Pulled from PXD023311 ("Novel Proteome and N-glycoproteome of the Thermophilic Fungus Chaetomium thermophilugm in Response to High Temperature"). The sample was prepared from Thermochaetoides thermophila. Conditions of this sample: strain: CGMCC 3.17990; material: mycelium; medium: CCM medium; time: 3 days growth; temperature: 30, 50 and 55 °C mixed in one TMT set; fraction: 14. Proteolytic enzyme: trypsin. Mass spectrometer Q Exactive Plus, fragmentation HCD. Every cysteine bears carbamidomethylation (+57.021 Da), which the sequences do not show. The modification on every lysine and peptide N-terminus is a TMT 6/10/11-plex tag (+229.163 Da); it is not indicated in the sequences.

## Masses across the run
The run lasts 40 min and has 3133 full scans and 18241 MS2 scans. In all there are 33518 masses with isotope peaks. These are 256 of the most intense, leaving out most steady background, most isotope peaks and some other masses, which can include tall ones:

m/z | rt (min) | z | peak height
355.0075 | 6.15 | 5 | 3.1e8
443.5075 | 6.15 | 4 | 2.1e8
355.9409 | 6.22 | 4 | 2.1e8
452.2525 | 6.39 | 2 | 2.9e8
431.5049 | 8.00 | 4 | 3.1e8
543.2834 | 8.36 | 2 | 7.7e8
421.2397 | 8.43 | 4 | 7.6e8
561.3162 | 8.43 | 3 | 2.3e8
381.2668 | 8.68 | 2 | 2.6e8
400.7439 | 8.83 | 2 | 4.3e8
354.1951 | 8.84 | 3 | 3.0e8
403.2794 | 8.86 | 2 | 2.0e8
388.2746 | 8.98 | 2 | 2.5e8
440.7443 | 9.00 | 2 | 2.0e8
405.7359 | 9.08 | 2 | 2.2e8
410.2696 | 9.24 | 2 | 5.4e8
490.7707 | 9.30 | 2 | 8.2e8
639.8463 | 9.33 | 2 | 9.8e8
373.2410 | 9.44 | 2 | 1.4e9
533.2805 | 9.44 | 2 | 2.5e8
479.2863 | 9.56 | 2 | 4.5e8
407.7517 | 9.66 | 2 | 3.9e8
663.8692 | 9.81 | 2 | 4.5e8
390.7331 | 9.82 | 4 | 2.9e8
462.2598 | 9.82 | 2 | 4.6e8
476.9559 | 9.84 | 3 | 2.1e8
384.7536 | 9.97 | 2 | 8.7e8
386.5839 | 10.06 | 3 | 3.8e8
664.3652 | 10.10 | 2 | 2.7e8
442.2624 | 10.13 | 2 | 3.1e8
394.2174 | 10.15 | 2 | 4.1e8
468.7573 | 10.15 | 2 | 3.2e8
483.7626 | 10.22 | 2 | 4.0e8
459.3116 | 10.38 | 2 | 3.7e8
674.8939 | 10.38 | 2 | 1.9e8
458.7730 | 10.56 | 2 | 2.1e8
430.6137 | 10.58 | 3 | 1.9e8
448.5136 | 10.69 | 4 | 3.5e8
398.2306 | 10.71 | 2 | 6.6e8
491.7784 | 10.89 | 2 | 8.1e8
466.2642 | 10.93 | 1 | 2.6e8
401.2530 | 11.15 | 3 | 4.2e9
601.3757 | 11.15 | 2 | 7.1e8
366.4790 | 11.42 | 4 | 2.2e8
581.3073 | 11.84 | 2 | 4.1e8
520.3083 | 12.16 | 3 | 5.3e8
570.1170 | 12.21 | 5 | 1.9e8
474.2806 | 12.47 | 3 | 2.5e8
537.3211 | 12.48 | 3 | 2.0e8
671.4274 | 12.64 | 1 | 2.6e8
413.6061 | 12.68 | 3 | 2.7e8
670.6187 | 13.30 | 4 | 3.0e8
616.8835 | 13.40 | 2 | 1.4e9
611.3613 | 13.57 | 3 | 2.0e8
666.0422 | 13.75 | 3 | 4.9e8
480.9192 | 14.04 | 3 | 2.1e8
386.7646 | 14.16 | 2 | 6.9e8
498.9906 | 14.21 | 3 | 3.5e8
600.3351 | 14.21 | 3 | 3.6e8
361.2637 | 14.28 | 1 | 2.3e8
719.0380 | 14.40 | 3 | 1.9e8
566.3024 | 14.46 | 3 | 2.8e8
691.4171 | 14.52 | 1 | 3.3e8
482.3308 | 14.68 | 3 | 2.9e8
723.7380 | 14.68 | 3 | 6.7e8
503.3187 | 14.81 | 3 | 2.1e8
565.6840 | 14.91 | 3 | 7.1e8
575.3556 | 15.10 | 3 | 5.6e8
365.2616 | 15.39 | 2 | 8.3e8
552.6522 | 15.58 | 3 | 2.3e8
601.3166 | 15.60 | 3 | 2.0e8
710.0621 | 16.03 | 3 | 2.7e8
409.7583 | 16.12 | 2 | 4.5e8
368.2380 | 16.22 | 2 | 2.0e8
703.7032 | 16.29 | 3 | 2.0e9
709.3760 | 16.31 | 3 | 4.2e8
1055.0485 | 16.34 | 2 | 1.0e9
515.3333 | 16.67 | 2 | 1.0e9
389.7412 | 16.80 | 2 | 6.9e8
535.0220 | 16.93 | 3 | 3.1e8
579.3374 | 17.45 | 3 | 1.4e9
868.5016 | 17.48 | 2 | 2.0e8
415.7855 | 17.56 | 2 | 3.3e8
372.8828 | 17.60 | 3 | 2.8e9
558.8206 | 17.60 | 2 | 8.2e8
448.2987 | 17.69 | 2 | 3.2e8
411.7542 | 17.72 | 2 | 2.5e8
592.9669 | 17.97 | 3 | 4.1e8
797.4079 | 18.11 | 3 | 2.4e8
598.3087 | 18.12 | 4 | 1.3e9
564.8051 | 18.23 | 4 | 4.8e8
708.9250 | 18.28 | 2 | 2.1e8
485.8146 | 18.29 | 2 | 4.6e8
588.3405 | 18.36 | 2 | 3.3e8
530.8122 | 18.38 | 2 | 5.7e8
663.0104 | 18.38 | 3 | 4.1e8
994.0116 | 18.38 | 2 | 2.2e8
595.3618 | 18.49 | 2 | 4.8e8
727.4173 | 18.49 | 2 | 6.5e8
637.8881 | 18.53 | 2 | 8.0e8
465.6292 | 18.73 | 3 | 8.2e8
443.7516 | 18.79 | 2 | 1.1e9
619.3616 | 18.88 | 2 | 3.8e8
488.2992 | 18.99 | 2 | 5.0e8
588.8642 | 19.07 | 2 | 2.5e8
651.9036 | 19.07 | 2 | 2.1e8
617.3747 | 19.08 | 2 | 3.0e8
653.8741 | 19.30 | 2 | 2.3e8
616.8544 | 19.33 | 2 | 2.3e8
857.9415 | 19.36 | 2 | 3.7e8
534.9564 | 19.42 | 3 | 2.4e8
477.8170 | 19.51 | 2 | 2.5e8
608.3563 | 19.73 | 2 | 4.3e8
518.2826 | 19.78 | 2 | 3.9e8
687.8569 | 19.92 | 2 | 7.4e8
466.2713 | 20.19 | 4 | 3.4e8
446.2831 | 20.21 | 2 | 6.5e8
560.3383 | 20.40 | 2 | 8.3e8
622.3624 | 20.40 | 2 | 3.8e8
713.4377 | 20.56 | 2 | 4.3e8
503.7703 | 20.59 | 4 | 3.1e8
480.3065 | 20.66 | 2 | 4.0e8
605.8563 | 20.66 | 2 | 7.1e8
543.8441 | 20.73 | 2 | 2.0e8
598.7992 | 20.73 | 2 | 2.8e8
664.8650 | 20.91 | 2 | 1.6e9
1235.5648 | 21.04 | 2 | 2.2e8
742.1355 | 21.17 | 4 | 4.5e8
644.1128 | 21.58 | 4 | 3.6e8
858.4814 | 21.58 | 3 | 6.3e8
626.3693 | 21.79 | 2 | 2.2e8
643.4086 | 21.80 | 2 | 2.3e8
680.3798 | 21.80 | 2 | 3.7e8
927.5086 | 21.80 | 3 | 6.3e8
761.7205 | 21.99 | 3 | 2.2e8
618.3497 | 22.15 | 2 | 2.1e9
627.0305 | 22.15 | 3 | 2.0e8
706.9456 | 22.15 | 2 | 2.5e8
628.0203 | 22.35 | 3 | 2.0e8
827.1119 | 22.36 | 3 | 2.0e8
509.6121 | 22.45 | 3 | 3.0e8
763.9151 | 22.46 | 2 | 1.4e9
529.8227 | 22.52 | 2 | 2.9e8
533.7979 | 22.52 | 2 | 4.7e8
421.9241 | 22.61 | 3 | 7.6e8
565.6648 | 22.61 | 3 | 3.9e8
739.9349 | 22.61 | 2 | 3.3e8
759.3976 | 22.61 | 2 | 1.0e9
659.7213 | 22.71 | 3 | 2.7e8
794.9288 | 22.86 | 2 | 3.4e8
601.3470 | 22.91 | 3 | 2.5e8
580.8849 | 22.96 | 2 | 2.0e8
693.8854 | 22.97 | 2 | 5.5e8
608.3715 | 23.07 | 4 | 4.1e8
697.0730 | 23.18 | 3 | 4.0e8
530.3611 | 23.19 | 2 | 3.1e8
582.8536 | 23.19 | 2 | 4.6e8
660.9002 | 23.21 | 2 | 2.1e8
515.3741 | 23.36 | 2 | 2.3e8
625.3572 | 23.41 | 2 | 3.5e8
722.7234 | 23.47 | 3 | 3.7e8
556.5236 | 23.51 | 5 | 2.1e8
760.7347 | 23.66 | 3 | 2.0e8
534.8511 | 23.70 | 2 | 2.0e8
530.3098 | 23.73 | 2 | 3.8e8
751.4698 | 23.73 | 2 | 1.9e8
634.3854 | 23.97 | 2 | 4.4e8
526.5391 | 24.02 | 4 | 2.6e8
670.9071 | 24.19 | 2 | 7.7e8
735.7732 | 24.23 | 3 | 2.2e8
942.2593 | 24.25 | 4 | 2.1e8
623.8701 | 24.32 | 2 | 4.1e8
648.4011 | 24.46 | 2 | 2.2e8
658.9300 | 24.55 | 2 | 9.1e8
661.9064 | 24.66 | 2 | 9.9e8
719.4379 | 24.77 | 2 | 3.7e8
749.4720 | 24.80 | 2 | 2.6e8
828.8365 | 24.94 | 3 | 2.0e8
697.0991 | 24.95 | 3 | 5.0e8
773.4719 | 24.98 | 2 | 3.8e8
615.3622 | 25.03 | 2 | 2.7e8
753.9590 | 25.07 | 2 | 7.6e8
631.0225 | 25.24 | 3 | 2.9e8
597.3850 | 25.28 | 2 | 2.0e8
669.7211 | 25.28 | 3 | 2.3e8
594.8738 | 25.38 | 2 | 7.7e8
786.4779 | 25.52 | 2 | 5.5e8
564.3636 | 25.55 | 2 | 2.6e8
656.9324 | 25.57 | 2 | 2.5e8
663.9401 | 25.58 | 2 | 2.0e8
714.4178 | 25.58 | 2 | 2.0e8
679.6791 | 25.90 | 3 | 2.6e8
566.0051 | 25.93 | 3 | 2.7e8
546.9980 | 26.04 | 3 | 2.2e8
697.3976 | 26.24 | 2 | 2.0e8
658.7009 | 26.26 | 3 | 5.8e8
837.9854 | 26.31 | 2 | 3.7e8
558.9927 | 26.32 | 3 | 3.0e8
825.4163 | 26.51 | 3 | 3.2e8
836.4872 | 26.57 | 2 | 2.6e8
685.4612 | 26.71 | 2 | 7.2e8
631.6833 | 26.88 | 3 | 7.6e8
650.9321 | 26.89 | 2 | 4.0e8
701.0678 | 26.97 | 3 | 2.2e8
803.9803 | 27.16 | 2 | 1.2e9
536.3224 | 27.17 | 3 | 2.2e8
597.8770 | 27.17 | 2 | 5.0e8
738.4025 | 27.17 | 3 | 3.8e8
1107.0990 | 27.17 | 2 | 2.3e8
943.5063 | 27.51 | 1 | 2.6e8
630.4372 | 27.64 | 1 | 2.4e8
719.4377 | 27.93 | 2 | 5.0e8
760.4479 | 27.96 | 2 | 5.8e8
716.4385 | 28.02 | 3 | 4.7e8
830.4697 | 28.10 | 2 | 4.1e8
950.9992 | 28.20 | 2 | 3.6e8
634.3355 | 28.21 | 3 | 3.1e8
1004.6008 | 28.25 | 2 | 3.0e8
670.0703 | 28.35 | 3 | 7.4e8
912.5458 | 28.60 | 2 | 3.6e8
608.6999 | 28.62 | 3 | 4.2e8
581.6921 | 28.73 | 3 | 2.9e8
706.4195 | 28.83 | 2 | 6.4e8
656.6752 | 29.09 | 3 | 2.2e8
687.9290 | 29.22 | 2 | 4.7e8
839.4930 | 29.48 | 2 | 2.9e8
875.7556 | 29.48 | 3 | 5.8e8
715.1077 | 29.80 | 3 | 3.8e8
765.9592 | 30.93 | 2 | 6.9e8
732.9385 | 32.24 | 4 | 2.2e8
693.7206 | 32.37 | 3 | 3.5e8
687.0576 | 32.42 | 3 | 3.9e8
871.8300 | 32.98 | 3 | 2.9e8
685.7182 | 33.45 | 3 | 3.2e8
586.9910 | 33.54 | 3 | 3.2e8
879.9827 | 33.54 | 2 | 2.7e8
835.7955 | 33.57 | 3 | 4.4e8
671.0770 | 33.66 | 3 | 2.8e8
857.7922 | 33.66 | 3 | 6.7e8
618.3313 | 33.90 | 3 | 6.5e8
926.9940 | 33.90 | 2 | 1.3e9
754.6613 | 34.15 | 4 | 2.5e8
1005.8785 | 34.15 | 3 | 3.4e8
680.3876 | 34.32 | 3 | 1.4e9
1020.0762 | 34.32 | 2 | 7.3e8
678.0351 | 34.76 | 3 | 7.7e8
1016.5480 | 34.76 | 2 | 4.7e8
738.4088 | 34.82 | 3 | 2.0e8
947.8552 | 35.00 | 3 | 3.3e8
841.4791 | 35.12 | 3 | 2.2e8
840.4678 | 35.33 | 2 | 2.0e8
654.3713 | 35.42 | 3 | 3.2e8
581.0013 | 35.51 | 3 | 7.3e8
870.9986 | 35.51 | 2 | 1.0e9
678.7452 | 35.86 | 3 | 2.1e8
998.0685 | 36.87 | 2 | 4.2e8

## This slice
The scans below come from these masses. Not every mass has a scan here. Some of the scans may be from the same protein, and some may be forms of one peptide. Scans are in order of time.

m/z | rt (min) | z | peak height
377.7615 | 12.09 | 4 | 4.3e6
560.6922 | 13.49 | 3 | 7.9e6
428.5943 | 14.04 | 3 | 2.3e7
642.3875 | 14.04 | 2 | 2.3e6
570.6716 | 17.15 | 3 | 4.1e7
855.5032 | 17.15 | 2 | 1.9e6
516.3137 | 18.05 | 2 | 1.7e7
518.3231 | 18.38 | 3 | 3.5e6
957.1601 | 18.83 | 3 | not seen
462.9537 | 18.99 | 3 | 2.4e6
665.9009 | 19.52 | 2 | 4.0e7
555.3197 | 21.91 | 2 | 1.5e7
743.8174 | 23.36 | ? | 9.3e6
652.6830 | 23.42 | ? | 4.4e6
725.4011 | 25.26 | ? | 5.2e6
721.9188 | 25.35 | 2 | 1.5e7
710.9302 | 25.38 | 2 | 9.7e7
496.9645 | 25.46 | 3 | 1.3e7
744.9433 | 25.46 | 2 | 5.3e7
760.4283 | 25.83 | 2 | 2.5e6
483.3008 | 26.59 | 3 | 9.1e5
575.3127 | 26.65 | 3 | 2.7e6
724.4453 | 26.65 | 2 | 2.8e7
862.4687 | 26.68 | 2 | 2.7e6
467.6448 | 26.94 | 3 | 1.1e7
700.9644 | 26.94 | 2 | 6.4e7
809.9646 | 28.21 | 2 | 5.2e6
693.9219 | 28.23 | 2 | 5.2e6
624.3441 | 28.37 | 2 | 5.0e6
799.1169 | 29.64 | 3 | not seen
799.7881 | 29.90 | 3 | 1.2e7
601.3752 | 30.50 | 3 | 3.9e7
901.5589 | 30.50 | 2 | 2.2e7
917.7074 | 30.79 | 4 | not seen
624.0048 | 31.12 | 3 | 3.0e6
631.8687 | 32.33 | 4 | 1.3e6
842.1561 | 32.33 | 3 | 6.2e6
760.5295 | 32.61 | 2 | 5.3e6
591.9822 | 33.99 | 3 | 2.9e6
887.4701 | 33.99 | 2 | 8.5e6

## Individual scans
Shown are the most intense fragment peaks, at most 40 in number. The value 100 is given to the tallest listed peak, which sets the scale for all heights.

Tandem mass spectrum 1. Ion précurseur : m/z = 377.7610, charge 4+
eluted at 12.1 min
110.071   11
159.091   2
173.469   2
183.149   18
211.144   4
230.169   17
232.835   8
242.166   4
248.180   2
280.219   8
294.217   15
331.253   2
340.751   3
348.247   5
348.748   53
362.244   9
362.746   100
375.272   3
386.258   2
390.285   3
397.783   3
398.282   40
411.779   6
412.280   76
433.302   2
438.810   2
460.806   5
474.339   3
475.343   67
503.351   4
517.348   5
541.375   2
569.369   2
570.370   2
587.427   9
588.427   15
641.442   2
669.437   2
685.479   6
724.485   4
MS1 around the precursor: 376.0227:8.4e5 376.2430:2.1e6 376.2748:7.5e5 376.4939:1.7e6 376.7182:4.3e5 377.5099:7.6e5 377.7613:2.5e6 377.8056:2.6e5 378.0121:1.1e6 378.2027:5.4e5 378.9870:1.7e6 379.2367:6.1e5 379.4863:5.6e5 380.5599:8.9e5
Candidates:
- KHVPIVK	98%
Fragment matches:
b2++	362.75
b3++	412.28
y2	475.34
int. PI-CO	183.15
whole tag	230.17
b1++	294.22
y3	588.43
immonium H	110.07
b1	587.43
y4	685.48
b4++	460.81
b5++	517.35
b2	724.49
int. PI	211.14
b2+++	242.17

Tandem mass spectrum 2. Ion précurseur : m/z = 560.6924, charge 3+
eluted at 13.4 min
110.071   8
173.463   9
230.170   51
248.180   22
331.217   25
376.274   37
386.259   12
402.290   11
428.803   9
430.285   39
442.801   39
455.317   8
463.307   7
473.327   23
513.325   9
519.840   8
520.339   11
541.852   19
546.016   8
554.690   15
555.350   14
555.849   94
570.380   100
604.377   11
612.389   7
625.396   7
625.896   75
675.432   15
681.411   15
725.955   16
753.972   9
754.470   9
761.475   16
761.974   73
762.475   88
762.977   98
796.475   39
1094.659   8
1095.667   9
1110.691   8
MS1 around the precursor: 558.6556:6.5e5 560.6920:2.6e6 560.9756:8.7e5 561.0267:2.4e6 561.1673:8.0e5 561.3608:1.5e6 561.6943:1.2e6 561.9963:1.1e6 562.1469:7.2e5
Candidates:
- TVPKPEPPK	99%
Fragment matches:
y3	570.38
b6++	555.85
y7++	625.90
whole tag	230.17
b4++	442.80
y5	796.48
b2	430.29
y1	376.27
b1	331.22
y2	473.33
y4-H2O	681.41
precursor-H2O+++	554.69
y8++	675.43
a2	402.29
b7++	604.38
b6	1110.69
y2-H2O	455.32

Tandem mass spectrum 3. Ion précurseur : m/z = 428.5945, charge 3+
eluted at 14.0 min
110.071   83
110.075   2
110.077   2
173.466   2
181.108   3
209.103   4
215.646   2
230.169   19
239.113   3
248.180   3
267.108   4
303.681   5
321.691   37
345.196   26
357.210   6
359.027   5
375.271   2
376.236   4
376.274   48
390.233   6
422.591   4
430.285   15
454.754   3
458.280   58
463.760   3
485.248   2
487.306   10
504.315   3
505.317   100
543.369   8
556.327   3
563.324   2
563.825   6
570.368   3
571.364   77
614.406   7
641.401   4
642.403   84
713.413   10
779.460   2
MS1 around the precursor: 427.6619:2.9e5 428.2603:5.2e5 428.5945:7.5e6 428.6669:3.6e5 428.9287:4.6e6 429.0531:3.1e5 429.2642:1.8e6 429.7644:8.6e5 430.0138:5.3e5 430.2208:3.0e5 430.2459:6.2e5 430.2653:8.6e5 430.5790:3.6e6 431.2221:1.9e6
Candidates:
- DILAHEK	99%
Fragment matches:
y2	505.32
b4	642.40
immonium H	110.07
b3	571.36
b2	458.28
y1	376.27
y3++	321.69
b1	345.20
whole tag	230.17
a2	430.29
y2-H2O	487.31
y4	713.41
a3	543.37
a4	614.41
y4++	357.21
b5++	390.23
int. HE	267.11
precursor-H2O+++	422.59
int. AH	209.10
b6++	454.75
int. HE-CO	239.11
int. AH-CO	181.11
b5	779.46

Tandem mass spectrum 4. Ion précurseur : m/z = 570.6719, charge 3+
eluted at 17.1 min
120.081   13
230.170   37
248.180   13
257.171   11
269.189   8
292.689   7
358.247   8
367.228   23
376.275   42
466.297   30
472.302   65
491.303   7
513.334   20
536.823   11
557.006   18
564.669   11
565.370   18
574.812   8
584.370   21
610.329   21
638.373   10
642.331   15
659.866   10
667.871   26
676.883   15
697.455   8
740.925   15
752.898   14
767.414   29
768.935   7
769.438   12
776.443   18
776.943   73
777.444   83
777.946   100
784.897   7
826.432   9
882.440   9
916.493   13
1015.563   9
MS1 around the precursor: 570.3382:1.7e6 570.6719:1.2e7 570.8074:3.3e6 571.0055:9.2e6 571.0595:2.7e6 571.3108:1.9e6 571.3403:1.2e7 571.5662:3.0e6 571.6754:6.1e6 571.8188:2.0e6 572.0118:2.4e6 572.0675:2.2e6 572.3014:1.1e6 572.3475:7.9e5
Candidates:
- QKIDEFDK	99%
Fragment matches:
b4++	472.30
y1	376.28
whole tag	230.17
y4	767.41
b7++	667.87
immonium F	120.08
b5++	536.82
precursor-H2O+++	564.67
y3	638.37
y5	882.44
b2++	358.25
y2	491.30

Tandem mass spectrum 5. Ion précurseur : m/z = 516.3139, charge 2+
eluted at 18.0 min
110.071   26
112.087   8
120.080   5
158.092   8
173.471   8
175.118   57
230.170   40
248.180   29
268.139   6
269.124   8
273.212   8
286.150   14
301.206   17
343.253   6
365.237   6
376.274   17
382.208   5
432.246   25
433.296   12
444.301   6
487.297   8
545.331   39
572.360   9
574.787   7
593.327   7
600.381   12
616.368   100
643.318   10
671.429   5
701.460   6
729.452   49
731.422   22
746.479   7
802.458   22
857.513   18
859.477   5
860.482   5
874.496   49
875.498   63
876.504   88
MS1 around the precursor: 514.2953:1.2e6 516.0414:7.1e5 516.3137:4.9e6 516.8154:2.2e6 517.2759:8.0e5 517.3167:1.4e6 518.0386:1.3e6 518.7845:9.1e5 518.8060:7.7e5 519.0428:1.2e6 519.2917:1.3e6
Candidates:
- AMIALQR	99%
Fragment matches:
b4	616.37
y1	175.12
b5	729.45
whole tag	230.17
b3	545.33
b2	432.25
y6	731.42
b6	857.51
b1	301.21
y2-NH3	286.15
y5	600.38
y4	487.30
a1	273.21
y1-NH3	158.09
immonium R-NH3	112.09
a5	701.46

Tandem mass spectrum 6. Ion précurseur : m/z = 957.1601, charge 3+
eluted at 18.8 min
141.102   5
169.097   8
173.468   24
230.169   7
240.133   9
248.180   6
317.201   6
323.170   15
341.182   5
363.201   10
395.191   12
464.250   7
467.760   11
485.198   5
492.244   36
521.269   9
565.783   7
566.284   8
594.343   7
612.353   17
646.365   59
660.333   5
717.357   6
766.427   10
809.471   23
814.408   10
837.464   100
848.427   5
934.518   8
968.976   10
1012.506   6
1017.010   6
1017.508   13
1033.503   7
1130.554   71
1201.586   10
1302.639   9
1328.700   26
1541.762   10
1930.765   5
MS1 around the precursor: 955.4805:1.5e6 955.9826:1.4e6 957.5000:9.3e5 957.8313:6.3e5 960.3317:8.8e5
Candidates:
- SPPTPGAPPPAEPAATAPGQSDPVFQR	90%
Fragment matches:
b7	837.46
y10	1130.55
y5	646.37
int. PPPAE	492.24
b12	1328.70
a7	809.47
b4	612.35
int. PGAP	323.17
y20++ M+1	1017.51
int. PPAE	395.19
y15	1541.76
int. APPP	363.20
b6	766.43
y11	1201.59
int. PPTPGA	521.27
int. PAA	240.13
y12	1302.64
b8	934.52
int. AP	169.10
y10++ M+1	566.28
b4-H2O	594.34
y9	1033.50
y10++	565.78
whole tag	230.17
y20++	1017.01
b1	317.20
int. PAAT	341.18
int. AP-CO	141.10
y7	848.43
int. PGQSD	485.20

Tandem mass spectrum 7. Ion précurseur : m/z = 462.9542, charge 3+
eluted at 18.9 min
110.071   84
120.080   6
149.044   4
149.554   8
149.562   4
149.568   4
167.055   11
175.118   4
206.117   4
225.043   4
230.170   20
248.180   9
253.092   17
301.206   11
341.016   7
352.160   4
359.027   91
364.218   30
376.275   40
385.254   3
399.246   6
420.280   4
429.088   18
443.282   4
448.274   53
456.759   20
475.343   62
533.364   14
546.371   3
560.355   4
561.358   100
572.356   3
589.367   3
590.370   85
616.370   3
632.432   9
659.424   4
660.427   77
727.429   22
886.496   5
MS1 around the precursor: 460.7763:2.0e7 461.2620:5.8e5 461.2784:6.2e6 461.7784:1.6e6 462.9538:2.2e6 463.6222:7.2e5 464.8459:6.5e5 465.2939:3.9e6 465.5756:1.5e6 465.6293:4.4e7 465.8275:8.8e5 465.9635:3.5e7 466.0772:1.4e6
Candidates:
- AFLVHN(+0.98)VK	99%
Fragment matches:
b3	561.36
y3	590.37
immonium H	110.07
b4	660.43
y2	475.34
b2	448.27
y1	376.28
y4++	364.22
y4	727.43
b6++	456.76
whole tag	230.17
int. HN(+0.98)	253.09
a3	533.36
b1	301.21
a4	632.43
b5++	399.25
immonium F	120.08
int. VHN(+0.98)	352.16
a2	420.28
y3-H2O	572.36

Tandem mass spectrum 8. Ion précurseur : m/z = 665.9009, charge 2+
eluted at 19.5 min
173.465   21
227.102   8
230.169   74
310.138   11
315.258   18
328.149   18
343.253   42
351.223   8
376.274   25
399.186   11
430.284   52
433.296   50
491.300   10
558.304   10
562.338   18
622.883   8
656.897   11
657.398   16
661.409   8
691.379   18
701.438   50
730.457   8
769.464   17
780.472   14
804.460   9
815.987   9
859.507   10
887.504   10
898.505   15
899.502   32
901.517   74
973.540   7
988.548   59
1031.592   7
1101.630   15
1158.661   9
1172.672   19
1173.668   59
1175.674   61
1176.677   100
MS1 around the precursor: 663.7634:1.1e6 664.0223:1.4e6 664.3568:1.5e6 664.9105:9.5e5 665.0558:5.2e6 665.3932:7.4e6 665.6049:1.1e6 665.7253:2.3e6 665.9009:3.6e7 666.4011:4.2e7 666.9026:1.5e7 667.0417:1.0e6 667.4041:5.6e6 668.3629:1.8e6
Candidates:
- LSPLEEGK	99%
Fragment matches:
whole tag	230.17
y6	901.52
y7	988.55
b2	430.28
y2	433.30
b1	343.25
y1	376.27
y3	562.34
a1	315.26
y4	691.38
b5	769.46
precursor-H2O++ M+1	657.40
b6	898.51
precursor-H2O++	656.90
y5	804.46

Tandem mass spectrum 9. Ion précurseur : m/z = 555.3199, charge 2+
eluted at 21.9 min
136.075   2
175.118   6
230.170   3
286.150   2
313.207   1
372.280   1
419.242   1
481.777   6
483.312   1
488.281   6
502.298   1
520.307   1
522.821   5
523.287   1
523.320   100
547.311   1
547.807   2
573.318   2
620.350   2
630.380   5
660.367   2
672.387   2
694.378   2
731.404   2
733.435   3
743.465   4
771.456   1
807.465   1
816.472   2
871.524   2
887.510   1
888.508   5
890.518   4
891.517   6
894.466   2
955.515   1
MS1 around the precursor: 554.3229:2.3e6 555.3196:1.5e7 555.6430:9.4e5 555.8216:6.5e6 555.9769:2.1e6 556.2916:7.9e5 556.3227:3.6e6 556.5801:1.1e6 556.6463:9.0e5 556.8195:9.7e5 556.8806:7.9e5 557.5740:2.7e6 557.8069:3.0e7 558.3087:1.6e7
Candidates:
- M(+15.99)LGFLQR	90%
Fragment matches:
precursor-CH4SO++	523.32
y1	175.12
b4-CH4SO	630.38
b5-CH4SO	743.47
whole tag	230.17
y6	733.44
b4	694.38
b6-CH4SO	871.52
y5	620.35
y2-NH3	286.15
b3-CH4SO	483.31
b5	807.47
b3	547.31

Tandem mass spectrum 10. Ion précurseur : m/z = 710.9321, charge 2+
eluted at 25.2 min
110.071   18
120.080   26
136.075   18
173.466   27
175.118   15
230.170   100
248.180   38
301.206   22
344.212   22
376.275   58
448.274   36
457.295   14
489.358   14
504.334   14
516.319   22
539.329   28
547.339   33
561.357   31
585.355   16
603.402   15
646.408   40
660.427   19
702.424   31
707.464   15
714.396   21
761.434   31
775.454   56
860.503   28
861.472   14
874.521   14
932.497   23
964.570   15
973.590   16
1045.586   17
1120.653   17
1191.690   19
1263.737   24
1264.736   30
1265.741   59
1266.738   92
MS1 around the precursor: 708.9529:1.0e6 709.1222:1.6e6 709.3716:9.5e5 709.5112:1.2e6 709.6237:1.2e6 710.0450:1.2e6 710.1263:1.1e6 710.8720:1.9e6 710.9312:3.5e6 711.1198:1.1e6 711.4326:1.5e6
Candidates:
- AFIVDVGGGK	99%
Fragment matches:
whole tag	230.17
y1	376.28
b5	775.45
y5	646.41
b2	448.27
y4	547.34
y6	761.43
b3	561.36
precursor-NH3++	702.42
y7	860.50
immonium F	120.08
b1	301.21
b4	660.43
b9	1045.59
y9	1120.65
y8	973.59
b6	874.52

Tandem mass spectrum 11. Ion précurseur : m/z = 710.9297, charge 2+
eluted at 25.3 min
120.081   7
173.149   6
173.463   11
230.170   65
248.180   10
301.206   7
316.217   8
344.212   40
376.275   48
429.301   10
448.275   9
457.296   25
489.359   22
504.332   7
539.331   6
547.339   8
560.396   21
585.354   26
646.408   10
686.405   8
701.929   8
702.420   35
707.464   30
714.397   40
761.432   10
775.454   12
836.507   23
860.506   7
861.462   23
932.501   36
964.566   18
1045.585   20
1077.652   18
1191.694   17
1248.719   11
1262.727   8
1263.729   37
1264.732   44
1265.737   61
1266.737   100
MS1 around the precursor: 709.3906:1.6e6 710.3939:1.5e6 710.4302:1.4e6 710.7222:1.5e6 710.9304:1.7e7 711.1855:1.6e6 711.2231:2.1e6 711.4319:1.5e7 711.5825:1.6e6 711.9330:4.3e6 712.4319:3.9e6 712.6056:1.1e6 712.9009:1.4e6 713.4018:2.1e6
Same precursor as scan 10 and at about the same time. Shared peaks include that scan's b2, b5, b9, y1, y4, y5, y6 and y7.
Candidates:
- AFIVDVGGGK	95%
Fragment matches:
whole tag	230.17
y1	376.28
precursor-NH3++	702.42
b9	1045.59
b5	775.45
y5	646.41
y6	761.43
b2	448.28
precursor-H2O++	701.93
y4	547.34
y7	860.51
b1	301.21
immonium F	120.08
Another precursor seems to contribute: NLQEFALK (2+, m/z 710.93): b2 457.30, y2 489.36, y3 560.40, b3 585.35, y4 707.46, b4 714.40, y5 836.51, b5 861.46, b6 932.50, y6 964.57, y7 1077.65

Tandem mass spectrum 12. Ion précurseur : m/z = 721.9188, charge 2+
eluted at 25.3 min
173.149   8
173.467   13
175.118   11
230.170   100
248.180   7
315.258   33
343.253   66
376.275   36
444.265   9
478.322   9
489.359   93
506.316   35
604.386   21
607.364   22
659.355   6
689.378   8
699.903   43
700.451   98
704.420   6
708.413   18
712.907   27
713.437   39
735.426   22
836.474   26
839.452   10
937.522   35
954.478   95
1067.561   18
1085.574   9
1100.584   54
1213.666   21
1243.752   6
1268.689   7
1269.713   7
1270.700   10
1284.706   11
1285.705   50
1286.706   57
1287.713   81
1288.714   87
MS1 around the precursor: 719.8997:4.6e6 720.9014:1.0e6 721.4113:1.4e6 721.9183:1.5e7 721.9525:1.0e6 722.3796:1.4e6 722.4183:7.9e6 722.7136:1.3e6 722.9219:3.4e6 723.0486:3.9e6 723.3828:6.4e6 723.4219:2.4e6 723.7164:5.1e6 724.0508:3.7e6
Candidates:
- LYTTMDLK	99%
Fragment matches:
whole tag	230.17
b6	954.48
y2	489.36
b1	343.25
y7	1100.58
y1	376.28
y6	937.52
b2	506.32
a1	315.26
precursor-H2O++	712.91
y5	836.47
b3	607.36
y4	735.43
y3	604.39
b7	1067.56
b4	708.41
b5	839.45
a2	478.32

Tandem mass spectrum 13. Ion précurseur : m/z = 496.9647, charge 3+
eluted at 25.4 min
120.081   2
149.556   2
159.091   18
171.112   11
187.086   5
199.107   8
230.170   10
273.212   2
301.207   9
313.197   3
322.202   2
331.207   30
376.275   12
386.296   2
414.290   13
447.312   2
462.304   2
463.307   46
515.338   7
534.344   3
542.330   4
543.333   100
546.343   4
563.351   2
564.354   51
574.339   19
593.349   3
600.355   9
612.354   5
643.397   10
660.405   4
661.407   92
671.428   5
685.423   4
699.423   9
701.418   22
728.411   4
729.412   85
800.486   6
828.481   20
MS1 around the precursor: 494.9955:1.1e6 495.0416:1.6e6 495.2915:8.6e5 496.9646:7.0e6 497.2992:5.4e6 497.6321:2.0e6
Candidates:
- ALEWVPTSK	99%
Fragment matches:
b3	543.33
y4	661.41
b4	729.41
y3	564.35
y2	463.31
y4++	331.21
a4	701.42
b5	828.48
immonium W	159.09
b2	414.29
y1	376.28
int. PT-CO	171.11
whole tag	230.17
y4-H2O	643.40
b1	301.21
int. PT	199.11
a3	515.34
a5	800.49
y3-H2O	546.34
a2	386.30
y4-H2O++	322.20
a1	273.21

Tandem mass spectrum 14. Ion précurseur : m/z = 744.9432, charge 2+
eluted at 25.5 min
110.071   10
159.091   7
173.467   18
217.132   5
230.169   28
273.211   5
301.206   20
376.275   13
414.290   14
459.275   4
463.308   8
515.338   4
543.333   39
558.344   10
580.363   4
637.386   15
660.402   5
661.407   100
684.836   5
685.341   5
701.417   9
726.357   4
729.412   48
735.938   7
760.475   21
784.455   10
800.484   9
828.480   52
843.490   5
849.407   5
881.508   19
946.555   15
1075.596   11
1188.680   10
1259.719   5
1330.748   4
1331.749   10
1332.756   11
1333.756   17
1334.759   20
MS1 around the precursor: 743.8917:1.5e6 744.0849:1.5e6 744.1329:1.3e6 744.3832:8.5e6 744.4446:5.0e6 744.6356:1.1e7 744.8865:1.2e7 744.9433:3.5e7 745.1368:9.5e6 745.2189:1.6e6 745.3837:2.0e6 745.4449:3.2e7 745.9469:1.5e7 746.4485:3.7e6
The same neutral mass as scan 13, at another charge and at about the same time. Recurring here: that scan's b1, b2, b3, b4, b5, y1, y2 and y4.
Candidates:
- ALEWVPTSK	99%
Fragment matches:
y4	661.41
b5	828.48
b4	729.41
b3	543.33
whole tag	230.17
y5	760.48
b1	301.21
y6	946.56
b2	414.29
y1	376.28
y7	1075.60
y8	1188.68
a4	701.42
a5	800.48
y2	463.31
immonium W	159.09
precursor-H2O++	735.94
a1	273.21
a3	515.34
Another precursor seems to contribute: AGTVWVNCHNM(+15.99)LSHQLPFGGFK (4+, m/z 744.38): b3 459.28, b4 558.34, y3 580.36, y4 637.39, y5 784.46, b6 843.49, y6 881.51

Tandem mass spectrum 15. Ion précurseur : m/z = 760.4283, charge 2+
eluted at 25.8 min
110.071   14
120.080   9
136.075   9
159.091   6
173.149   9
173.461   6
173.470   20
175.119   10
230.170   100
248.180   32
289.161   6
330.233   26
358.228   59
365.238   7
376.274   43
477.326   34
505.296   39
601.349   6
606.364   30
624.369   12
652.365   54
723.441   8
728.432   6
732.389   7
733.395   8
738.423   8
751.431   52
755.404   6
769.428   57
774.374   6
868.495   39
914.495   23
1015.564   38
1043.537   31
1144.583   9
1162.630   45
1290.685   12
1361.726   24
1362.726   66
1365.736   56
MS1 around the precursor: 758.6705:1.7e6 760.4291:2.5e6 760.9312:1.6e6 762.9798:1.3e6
Candidates:
- QFFVYETK	99%
Fragment matches:
whole tag	230.17
b1	358.23
y4	769.43
b3	652.37
b4	751.43
y7	1162.63
y1	376.27
b2	505.30
y5	868.50
y6	1015.56
y2	477.33
b6	1043.54
y3	606.36
a1	330.23
b5	914.50
a3	624.37
immonium F	120.08
immonium Y	136.08
b7	1144.58
a4	723.44

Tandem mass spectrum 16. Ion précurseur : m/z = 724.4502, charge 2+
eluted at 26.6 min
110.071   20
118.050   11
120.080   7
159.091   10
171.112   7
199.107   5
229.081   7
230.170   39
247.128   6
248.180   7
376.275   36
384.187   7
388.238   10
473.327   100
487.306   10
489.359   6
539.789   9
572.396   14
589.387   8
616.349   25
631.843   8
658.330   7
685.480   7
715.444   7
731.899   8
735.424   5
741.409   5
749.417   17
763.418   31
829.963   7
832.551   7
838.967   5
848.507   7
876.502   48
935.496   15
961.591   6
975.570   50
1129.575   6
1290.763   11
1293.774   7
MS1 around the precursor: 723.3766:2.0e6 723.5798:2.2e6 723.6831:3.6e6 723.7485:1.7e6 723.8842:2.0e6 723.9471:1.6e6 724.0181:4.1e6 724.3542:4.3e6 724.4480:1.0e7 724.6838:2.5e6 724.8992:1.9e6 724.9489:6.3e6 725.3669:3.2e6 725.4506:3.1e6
Candidates:
- GTVEFLVPK	99%
Fragment matches:
y2	473.33
b7	975.57
b6	876.50
whole tag	230.17
y1	376.28
b5	763.42
b4	616.35
y3	572.40
b3	487.31
b2	388.24
precursor-H2O++	715.44
y5	832.55
immonium F	120.08
a6	848.51
y4	685.48
y6	961.59
a5	735.42

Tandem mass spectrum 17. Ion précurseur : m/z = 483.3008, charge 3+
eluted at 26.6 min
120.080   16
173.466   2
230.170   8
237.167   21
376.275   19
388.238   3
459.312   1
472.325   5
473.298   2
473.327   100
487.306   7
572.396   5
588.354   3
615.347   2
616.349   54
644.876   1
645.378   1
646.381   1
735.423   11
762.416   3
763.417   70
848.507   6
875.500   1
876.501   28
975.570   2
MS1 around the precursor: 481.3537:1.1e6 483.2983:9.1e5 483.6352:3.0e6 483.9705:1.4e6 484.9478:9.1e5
The same neutral mass as scan 16, in a different charge state and at about the same time. Recurring here: scan 16's b3, b4, b5, b6, b7, y1, y2 and y3.
Candidates:
- GTVEFLVPK	99%
Fragment matches:
y2	473.33
b5	763.42
b4	616.35
b6	876.50
y2++	237.17
y1	376.28
immonium F	120.08
a5	735.42
whole tag	230.17
b3	487.31
a6	848.51
y3	572.40
a4	588.35
b2	388.24
b7	975.57
a3	459.31

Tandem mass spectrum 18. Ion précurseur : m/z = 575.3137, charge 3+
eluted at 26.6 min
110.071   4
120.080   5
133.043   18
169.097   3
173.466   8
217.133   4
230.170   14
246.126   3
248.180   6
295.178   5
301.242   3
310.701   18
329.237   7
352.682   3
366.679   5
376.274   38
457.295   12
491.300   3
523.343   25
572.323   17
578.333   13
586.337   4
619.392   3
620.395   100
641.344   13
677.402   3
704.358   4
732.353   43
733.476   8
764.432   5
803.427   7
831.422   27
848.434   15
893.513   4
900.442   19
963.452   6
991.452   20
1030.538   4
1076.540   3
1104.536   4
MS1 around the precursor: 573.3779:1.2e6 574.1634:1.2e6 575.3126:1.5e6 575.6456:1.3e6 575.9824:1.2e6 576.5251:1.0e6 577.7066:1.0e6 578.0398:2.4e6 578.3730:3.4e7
Candidates:
- VQN(+0.98)CVCLPFK	99%
Fragment matches:
y3	620.40
b4	732.35
y1	376.27
b5	831.42
y2	523.34
b6	991.45
y3++	310.70
immonium C(cam)	133.04
b3	572.32
whole tag	230.17
b2	457.30
y4	733.48
b1	329.24
a5	803.43
a6	963.45
immonium F	120.08
b7	1104.54
a4	704.36
y5	893.51
a7	1076.54
a1	301.24

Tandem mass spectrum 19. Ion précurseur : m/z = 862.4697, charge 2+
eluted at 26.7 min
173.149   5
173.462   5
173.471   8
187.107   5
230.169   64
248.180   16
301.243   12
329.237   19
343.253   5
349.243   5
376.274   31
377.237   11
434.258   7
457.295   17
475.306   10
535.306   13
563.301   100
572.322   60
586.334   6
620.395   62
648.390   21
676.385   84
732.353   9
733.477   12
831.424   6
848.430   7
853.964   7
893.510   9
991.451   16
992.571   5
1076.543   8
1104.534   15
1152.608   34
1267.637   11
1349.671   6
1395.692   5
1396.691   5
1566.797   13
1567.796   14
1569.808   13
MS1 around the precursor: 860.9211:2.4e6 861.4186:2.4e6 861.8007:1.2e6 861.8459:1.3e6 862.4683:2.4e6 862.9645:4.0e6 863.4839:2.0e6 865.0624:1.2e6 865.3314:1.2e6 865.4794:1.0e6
The same neutral mass as scan 18, in a different charge state and at about the same time. The peaks in common include that scan's b4, b5, b6, b7, y1, y3, y4 and y5.
Candidates:
- VQN(+0.98)CVCLPFK	99%
Fragment matches:
whole tag	230.17
y3	620.40
b3	572.32
y7	1152.61
y1	376.27
b1	329.24
b2	457.30
b6	991.45
b7	1104.53
y4	733.48
a1	301.24
y8	1267.64
b4	732.35
y5	893.51
a7	1076.54
b5	831.42
y9 M+1	1396.69
y6	992.57
y9	1395.69

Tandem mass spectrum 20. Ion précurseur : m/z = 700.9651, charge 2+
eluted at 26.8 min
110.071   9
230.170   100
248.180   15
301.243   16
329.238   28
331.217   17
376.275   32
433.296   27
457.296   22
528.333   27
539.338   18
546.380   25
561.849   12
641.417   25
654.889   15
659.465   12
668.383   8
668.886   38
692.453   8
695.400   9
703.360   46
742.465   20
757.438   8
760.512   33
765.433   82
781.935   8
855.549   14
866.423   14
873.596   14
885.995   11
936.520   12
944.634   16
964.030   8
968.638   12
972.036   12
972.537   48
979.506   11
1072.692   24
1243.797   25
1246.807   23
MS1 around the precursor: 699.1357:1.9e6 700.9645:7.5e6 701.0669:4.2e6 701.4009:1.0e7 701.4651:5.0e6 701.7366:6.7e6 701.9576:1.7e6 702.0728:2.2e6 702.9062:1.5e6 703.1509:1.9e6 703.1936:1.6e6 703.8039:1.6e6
Candidates:
- VQAITILGK	99%
Fragment matches:
whole tag	230.17
y5	760.51
y1	376.28
b1	329.24
y2	433.30
b3	528.33
y3	546.38
b4	641.42
y8	1072.69
b2	457.30
b5	742.47
y7	944.63
a1	301.24
y6	873.60
b6	855.55
y4	659.47
b7	968.64
precursor-NH3++	692.45
Another precursor seems to contribute: TWADYLKPEYK (3+, m/z 701.07): y2 539.34, y3 668.38, b4 703.36, y4 765.43, b5 866.42, b6 979.51

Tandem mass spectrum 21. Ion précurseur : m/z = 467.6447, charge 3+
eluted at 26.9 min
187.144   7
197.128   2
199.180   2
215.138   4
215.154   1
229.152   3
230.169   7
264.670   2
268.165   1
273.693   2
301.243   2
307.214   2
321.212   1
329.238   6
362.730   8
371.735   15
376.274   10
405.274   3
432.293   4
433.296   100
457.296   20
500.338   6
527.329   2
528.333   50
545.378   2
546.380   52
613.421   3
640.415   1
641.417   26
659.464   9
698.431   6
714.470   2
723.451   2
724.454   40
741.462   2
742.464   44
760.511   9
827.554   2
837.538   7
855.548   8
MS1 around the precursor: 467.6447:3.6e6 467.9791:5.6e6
The same neutral mass as scan 20, at another charge and at about the same time. The peaks in common include that scan's b4, b5, b6, y1, y2, y3, y4 and y5.
Candidates:
- VQAITILGK	99%
Fragment matches:
y2	433.30
y3	546.38
b3	528.33
b5	742.46
b5-H2O	724.45
b4	641.42
b2	457.30
y1	376.27
y4	659.46
y5	760.51
b6	855.55
whole tag	230.17
b6-H2O	837.54
int. IT-CO	187.14
a3	500.34
b1	329.24
int. IT	215.14
a4	613.42
a5	714.47
a1	301.24
y3++	273.69
int. IT-H2O	197.13
a6	827.55

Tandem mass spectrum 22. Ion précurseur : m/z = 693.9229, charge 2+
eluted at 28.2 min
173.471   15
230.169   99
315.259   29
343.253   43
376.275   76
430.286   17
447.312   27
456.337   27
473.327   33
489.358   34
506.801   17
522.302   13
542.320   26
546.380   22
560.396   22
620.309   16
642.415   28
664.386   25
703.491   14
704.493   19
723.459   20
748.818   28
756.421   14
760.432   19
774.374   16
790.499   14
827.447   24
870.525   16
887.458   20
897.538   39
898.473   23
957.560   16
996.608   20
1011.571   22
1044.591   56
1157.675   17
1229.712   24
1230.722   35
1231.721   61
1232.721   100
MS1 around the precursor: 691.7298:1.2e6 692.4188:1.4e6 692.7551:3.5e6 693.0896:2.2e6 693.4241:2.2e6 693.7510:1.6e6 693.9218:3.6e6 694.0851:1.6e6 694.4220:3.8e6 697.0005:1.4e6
Candidates:
- ISSFYALK	99%
Fragment matches:
whole tag	230.17
y1	376.28
y7	1044.59
b1	343.25
y2	489.36
a1	315.26
b4	664.39
b5	827.45
y3	560.40
b7	1011.57
y4	723.46
b2	430.29
y5	870.53
y6	957.56

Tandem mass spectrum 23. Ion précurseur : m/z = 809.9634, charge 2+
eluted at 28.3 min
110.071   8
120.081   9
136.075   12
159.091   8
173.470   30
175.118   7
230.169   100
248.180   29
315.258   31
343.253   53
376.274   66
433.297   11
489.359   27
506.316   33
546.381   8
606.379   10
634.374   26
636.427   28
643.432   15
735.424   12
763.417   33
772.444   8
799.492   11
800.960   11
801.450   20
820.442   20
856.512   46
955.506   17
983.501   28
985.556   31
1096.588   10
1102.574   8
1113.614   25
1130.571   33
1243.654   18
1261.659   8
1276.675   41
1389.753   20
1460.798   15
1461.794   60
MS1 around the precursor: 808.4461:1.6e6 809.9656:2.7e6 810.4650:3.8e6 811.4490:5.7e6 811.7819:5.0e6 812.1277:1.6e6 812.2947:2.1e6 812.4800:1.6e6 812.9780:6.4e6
Candidates:
- LYQEGYFLK	99%
Fragment matches:
whole tag	230.17
y1	376.27
b1	343.25
y5	856.51
y8	1276.68
b4	763.42
b7	1130.57
b2	506.32
a1	315.26
y6	985.56
b6	983.50
y3	636.43
y2	489.36
b3	634.37
y7	1113.61
b5	820.44
precursor-NH3++	801.45
b8	1243.65
a6	955.51
a4	735.42
immonium Y	136.08
precursor-H2O++	800.96
y4	799.49
y7-NH3	1096.59
a3	606.38
immonium F	120.08
a7	1102.57

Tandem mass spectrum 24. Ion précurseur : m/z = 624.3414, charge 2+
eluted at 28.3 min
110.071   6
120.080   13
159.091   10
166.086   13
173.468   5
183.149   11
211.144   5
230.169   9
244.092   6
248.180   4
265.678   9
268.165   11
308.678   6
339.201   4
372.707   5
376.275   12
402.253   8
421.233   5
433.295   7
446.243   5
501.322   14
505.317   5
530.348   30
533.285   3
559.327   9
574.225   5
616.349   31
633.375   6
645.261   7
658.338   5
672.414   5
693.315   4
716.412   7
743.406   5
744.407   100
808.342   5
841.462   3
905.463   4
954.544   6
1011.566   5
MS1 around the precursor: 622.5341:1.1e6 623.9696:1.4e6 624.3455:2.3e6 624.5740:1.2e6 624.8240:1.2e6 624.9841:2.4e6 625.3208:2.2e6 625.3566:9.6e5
Candidates:
- TAVDQPLGAF	99%
Fragment matches:
b5	744.41
b4	616.35
b3	501.32
immonium F	120.08
y1	166.09
int. PLG	268.17
int. PL-CO	183.15
whole tag	230.17
b2	402.25
a5	716.41
b7	954.54
int. DQ	244.09
b8	1011.57
int. PL	211.14
int. QPL	339.20
b6	841.46

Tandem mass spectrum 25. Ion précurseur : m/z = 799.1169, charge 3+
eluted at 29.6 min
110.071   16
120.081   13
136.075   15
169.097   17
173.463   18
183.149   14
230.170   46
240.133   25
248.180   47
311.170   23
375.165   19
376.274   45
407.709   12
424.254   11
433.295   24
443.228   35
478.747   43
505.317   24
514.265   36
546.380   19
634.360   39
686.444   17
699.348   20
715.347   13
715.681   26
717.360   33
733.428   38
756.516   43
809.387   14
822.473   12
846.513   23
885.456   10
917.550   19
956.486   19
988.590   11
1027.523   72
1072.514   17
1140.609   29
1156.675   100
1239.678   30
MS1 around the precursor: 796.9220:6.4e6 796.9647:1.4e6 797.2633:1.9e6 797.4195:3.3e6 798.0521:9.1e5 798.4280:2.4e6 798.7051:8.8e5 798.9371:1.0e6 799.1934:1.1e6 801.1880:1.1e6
Candidates:
- SEPSSPAAAIVPAAALVEEK	99%
Fragment matches:
y9	1156.68
b9	1027.52
whole tag	230.17
y1	376.27
y3	634.36
y4	733.43
b5	717.36
b11	1239.68
b10	1140.61
int. PAA	240.13
y2	505.32
y5	846.51
int. PAAA	311.17
b5-H2O	699.35
y6	917.55
b8	956.49
int. PA	169.10
int. PAAAI	424.25
y7	988.59
b7	885.46

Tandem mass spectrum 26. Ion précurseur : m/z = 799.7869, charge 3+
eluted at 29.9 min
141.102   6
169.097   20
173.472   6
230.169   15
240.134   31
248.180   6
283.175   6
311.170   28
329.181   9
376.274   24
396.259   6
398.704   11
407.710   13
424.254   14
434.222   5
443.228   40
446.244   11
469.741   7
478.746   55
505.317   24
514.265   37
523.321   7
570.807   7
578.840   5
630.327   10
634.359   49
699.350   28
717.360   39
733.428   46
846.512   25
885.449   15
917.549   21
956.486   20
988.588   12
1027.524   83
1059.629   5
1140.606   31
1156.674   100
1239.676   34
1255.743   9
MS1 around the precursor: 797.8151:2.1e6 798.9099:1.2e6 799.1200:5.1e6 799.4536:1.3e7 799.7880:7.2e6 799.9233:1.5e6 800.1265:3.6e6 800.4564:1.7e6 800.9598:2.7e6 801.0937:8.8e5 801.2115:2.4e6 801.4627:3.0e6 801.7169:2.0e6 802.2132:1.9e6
Candidates:
- SEPSSPAAAIVPAAALVEEK picked at isotope +2	99%
Fragment matches:
y9	1156.67
b9	1027.52
y3	634.36
y4	733.43
b5	717.36
b11	1239.68
b10	1140.61
int. PAA	240.13
b5-H2O	699.35
int. PAAA	311.17
y5	846.51
y2	505.32
y1	376.27
y6	917.55
int. PA	169.10
b8	956.49
whole tag	230.17
b7	885.45
int. PAAAI	424.25
y7	988.59
b2	446.24
b4	630.33
y10	1255.74
int. PAAAIV	523.32
int. PA-CO	141.10
y8	1059.63
y9++	578.84

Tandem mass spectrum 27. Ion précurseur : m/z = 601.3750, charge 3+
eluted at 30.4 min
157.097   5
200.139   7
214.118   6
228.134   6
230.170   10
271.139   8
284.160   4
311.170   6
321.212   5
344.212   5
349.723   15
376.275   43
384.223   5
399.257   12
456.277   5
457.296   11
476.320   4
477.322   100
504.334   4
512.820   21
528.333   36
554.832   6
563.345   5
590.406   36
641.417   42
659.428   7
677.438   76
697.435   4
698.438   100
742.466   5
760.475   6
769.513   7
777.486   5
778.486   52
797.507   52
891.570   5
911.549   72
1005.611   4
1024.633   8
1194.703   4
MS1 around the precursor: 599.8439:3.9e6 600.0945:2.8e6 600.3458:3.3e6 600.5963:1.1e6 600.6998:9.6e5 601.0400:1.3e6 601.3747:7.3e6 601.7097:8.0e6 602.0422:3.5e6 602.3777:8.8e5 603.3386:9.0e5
Candidates:
- NIALGVNLTSLTK	99%
Fragment matches:
y2	477.32
b5	698.44
y4	677.44
b7	911.55
b6	797.51
y5	778.49
y1	376.28
b4	641.42
y3	590.41
b3	528.33
b2	457.30
whole tag	230.17
b8	1024.63
int. GVN	271.14
y4-H2O	659.43
int. NL-CO	200.14
a6	769.51
int. NL	228.13
y5-H2O	760.48
int. VN	214.12
y6	891.57
int. LGVN	384.22
int. GV	157.10
b1	344.21
b10-H2O	1194.70
y7	1005.61

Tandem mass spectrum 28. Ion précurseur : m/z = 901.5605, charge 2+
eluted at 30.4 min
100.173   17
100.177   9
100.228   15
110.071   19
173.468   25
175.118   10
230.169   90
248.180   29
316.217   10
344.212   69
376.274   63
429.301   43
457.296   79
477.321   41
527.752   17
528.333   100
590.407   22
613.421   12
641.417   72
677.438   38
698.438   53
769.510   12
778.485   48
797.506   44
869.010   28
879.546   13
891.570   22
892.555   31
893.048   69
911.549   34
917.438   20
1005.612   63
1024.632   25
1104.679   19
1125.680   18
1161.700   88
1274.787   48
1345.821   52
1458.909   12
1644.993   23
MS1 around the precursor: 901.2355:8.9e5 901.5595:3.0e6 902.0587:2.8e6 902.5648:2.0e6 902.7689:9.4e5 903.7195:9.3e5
The same neutral mass as scan 27, at another charge and at about the same time. Recurring here: scan 27's b8, y1, y2, y3, y4, y5, y6 and y7.
Candidates:
- NIALGVNLTSLTK	99%
Fragment matches:
b3	528.33
whole tag	230.17
y9	1161.70
b2	457.30
b4	641.42
precursor-NH3++	893.05
b1	344.21
y1	376.27
y7	1005.61
b5	698.44
y11	1345.82
y5	778.49
y10	1274.79
b6	797.51
a2	429.30
y2	477.32
y4	677.44
b7	911.55
precursor-H2O++	892.56
b8	1024.63
y3	590.41
y6	891.57
y8	1104.68
b9	1125.68
a6	769.51
y12	1458.91
a4	613.42
a1	316.22

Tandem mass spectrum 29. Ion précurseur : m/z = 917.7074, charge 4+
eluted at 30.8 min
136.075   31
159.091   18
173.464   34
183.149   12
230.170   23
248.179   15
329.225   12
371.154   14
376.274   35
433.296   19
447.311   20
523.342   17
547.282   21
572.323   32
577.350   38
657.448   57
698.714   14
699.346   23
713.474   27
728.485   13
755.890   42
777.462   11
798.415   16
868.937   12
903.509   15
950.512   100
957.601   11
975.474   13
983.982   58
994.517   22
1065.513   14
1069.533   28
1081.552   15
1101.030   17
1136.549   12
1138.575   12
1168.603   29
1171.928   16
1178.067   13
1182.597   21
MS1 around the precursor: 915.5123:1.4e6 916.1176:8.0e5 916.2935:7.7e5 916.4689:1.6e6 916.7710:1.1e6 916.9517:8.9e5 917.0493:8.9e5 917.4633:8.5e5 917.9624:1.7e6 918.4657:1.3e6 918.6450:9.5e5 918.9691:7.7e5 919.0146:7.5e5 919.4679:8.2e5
Candidates:
- LM(+15.99)DIDQEHLGIPETEYAATITMPSNEFK	90%
Fragment matches:
y6	950.51
b15++	983.98
b11++	755.89
y1	376.27
immonium Y	136.08
b10++	699.35
whole tag	230.17
y8	1182.60
b17++	1101.03
y2	523.34
y7	1081.55
b16++	1065.51
b15-NH3++	975.47
b19-H2O++	1178.07
b18++	1136.55
b13++	868.94

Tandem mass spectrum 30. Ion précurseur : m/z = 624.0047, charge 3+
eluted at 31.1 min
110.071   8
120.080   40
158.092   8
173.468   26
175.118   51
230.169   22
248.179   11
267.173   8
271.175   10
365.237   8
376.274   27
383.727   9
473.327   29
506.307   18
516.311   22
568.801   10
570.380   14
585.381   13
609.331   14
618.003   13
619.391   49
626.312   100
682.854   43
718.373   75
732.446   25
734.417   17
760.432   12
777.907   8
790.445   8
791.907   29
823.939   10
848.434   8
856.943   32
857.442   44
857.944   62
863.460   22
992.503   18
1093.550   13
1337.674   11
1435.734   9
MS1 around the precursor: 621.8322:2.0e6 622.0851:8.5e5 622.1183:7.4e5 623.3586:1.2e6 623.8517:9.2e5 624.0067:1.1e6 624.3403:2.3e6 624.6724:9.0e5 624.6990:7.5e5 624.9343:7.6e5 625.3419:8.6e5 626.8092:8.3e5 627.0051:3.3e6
Candidates:
- FRPFTEEDLAFLR	99%
Fragment matches:
b8++	626.31
b10++	718.37
y1	175.12
y5	619.39
b9++	682.85
immonium F	120.08
b11++	791.91
whole tag	230.17
y7	863.46
b2-NH3	516.31
y8	992.50
y4	506.31
y6	734.42
precursor-H2O+++	618.00
y9	1093.55
b4-NH3	760.43
y11	1337.67
y2-NH3	271.18
b7++	568.80
b10	1435.73
y1-NH3	158.09
b2++	267.17

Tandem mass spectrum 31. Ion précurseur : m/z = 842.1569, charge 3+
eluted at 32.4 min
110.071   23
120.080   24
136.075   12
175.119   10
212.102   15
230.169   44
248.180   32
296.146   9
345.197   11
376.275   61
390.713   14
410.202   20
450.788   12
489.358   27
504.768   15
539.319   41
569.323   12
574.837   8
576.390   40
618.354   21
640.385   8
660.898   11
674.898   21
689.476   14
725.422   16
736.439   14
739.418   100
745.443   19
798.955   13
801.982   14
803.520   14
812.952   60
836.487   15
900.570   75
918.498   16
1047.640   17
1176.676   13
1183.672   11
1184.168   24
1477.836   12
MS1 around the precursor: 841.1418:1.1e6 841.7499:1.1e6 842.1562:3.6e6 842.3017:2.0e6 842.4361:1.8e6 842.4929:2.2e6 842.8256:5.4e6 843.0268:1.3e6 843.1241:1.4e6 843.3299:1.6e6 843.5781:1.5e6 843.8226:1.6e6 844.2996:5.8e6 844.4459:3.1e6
Candidates:
- DFIKDASLEFPNLSIK	99%
Fragment matches:
b9++	739.42
y6	900.57
y1	376.28
b10++	812.95
whole tag	230.17
b5++	539.32
y3	576.39
y2	489.36
immonium F	120.08
b8++	674.90
b7++	618.35
y7	1047.64
b12++	918.50
int. PN	212.10
precursor-NH3+++	836.49
y5	803.52
y4	689.48
y8	1176.68
b9	1477.84
y6++	450.79
b1	345.20
b6++	574.84

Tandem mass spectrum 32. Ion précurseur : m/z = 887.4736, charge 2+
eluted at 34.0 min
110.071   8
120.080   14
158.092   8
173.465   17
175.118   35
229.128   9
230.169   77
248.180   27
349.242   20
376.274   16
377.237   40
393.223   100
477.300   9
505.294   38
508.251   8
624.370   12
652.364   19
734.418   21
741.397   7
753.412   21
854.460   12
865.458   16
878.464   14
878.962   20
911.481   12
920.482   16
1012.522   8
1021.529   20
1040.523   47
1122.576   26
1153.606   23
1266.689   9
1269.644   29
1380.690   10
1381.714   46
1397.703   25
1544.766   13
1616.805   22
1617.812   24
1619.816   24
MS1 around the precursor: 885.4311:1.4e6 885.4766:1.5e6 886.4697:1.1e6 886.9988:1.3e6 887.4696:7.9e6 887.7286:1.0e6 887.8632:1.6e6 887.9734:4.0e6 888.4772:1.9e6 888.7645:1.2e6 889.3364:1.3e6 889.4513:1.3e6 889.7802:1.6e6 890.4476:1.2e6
Candidates:
- FQFTTGELLDFAR	99%
Fragment matches:
y3	393.22
whole tag	230.17
b7	1040.52
b10	1381.71
b1	377.24
b2	505.29
y1	175.12
y11	1269.64
y10	1122.58
y12	1397.70
b8	1153.61
y6	734.42
b4	753.41
a1	349.24
y9	1021.53
precursor-NH3++	878.96
b3	652.36
y8	920.48
immonium F	120.08
precursor-H2O++	878.46
b5	854.46
a3	624.37
b6	911.48
y2-NH3	229.13
a2	477.30
b9	1266.69
y1-NH3	158.09
a7	1012.52
y4	508.25

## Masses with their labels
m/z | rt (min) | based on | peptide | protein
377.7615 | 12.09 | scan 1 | KHVPIVK | 60S ribosomal protein L32-like protein (G0S6V4)
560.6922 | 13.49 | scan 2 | TVPKPEPPK | MICOS complex subunit MIC60 (G0SHY5)
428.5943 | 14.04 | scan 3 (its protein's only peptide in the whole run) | DILAHEK | [acyl-carrier-protein] S-malonyltransferase (G0S9A1) (rests on one peptide)
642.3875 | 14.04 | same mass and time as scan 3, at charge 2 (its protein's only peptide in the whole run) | DILAHEK | [acyl-carrier-protein] S-malonyltransferase (G0S9A1) (rests on one peptide)
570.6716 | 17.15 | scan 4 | QKIDEFDK | MICOS complex subunit MIC60 (G0SHY5)
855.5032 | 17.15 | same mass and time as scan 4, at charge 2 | QKIDEFDK | MICOS complex subunit MIC60 (G0SHY5)
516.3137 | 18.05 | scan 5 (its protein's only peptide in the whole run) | AMIALQR | Ribosomal protein S15-like protein (G0RYF8) (rests on one peptide)
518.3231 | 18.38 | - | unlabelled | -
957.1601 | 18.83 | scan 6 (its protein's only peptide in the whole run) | SPPTPGAPPPAEPAATAPGQSDPVFQR | Methyltransferase type 11 domain-containing protein (G0S016) (rests on one peptide)
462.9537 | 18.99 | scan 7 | AFLVHN(+0.98)VK | 60S ribosomal protein L32-like protein (G0S6V4)
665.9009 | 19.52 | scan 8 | LSPLEEGK | Ste24 endopeptidase (G0SG88)
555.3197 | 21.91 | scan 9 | M(+15.99)LGFLQR | Ste24 endopeptidase (G0SG88)
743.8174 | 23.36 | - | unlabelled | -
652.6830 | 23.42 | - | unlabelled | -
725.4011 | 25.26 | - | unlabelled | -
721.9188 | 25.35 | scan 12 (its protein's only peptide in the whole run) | LYTTMDLK | Eukaryotic translation initiation factor 3 subunit L (G0S6U7) (rests on one peptide)
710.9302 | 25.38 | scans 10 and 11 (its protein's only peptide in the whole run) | AFIVDVGGGK | O-methyltransferase-like protein (G0S8Q8) (rests on one peptide)
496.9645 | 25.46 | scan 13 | ALEWVPTSK | Ste24 endopeptidase (G0SG88)
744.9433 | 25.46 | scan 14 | ALEWVPTSK | Ste24 endopeptidase (G0SG88)
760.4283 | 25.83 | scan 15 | QFFVYETK | Mannose-1-phosphate guanyltransferase (G0SEJ5)
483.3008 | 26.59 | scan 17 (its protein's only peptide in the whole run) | GTVEFLVPK | Putative ER to golgi transport protein (G0S2F3) (rests on one peptide)
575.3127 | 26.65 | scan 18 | VQN(+0.98)CVCLPFK | Mannose-1-phosphate guanyltransferase (G0SEJ5)
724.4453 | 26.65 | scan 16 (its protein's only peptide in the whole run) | GTVEFLVPK | Putative ER to golgi transport protein (G0S2F3) (rests on one peptide)
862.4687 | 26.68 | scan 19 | VQN(+0.98)CVCLPFK | Mannose-1-phosphate guanyltransferase (G0SEJ5)
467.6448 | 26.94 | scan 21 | VQAITILGK | Mannose-1-phosphate guanyltransferase (G0SEJ5)
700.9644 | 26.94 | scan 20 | VQAITILGK | Mannose-1-phosphate guanyltransferase (G0SEJ5)
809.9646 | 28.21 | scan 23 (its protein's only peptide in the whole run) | LYQEGYFLK | PH domain-containing protein (G0S0E0) (rests on one peptide)
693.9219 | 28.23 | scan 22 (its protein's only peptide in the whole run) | ISSFYALK | SPX domain-containing protein (G0RY04) (rests on one peptide)
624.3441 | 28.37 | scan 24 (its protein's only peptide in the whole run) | TAVDQPLGAF | DNA-directed RNA polymerase II subunit RPB9-like zinc ribbon domain-containing protein (G0S3M1) (rests on one peptide)
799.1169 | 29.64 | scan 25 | SEPSSPAAAIVPAAALVEEK | MICOS complex subunit MIC60 (G0SHY5)
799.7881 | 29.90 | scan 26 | SEPSSPAAAIVPAAALVEEK picked at isotope +2 | MICOS complex subunit MIC60 (G0SHY5)
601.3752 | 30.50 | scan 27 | NIALGVNLTSLTK | CTHT_0061010
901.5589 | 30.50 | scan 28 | NIALGVNLTSLTK | CTHT_0061010
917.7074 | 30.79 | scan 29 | LM(+15.99)DIDQEHLGIPETEYAATITMPSNEFK | CTHT_0061010
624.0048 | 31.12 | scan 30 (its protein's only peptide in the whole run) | FRPFTEEDLAFLR | Uncharacterized protein (G0SD59) (rests on one peptide)
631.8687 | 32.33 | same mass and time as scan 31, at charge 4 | DFIKDASLEFPNLSIK | Mannose-1-phosphate guanyltransferase (G0SEJ5)
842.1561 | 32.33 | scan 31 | DFIKDASLEFPNLSIK | Mannose-1-phosphate guanyltransferase (G0SEJ5)
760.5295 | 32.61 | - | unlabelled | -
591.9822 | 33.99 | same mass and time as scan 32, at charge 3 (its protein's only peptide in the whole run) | FQFTTGELLDFAR | MED4 (rests on one peptide)
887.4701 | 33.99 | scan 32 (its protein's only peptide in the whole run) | FQFTTGELLDFAR | MED4 (rests on one peptide)

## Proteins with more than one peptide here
- Scans 1 and 7: 2 peptides of 60S ribosomal protein L32-like protein (CTHT_0027000, G0S6V4, Chaetomium thermophilum). These scans cover residues 6-12 and 74-81 of its 131 residues.
- Scans 2, 4, 25 and 26: 3 peptides of MICOS complex subunit MIC60 (CTHT_0073820, G0SHY5, Chaetomium thermophilum). These scans cover residues 258-286 and 385-392 of its 693 residues.
- Scans 8, 9, 13 and 14: 3 peptides of Ste24 endopeptidase (CTHT_0065460, G0SG88, Chaetomium thermophilum). These scans cover residues 1-7, 226-233 and 430-438 of its 682 residues.
- Scans 15, 18, 19, 20, 21 and 31: 4 peptides of Mannose-1-phosphate guanyltransferase (CTHT_0063970, G0SEJ5, Chaetomium thermophilum). These scans cover residues 82-97, 266-273, 402-410 and 420-429 of its 441 residues.
- Scans 27, 28 and 29: 2 peptides of Proliferating cell nuclear antigen (CTHT_0061010, G0SF70, Chaetomium thermophilum). These scans cover residues 65-77 and 118-145 of its 259 residues.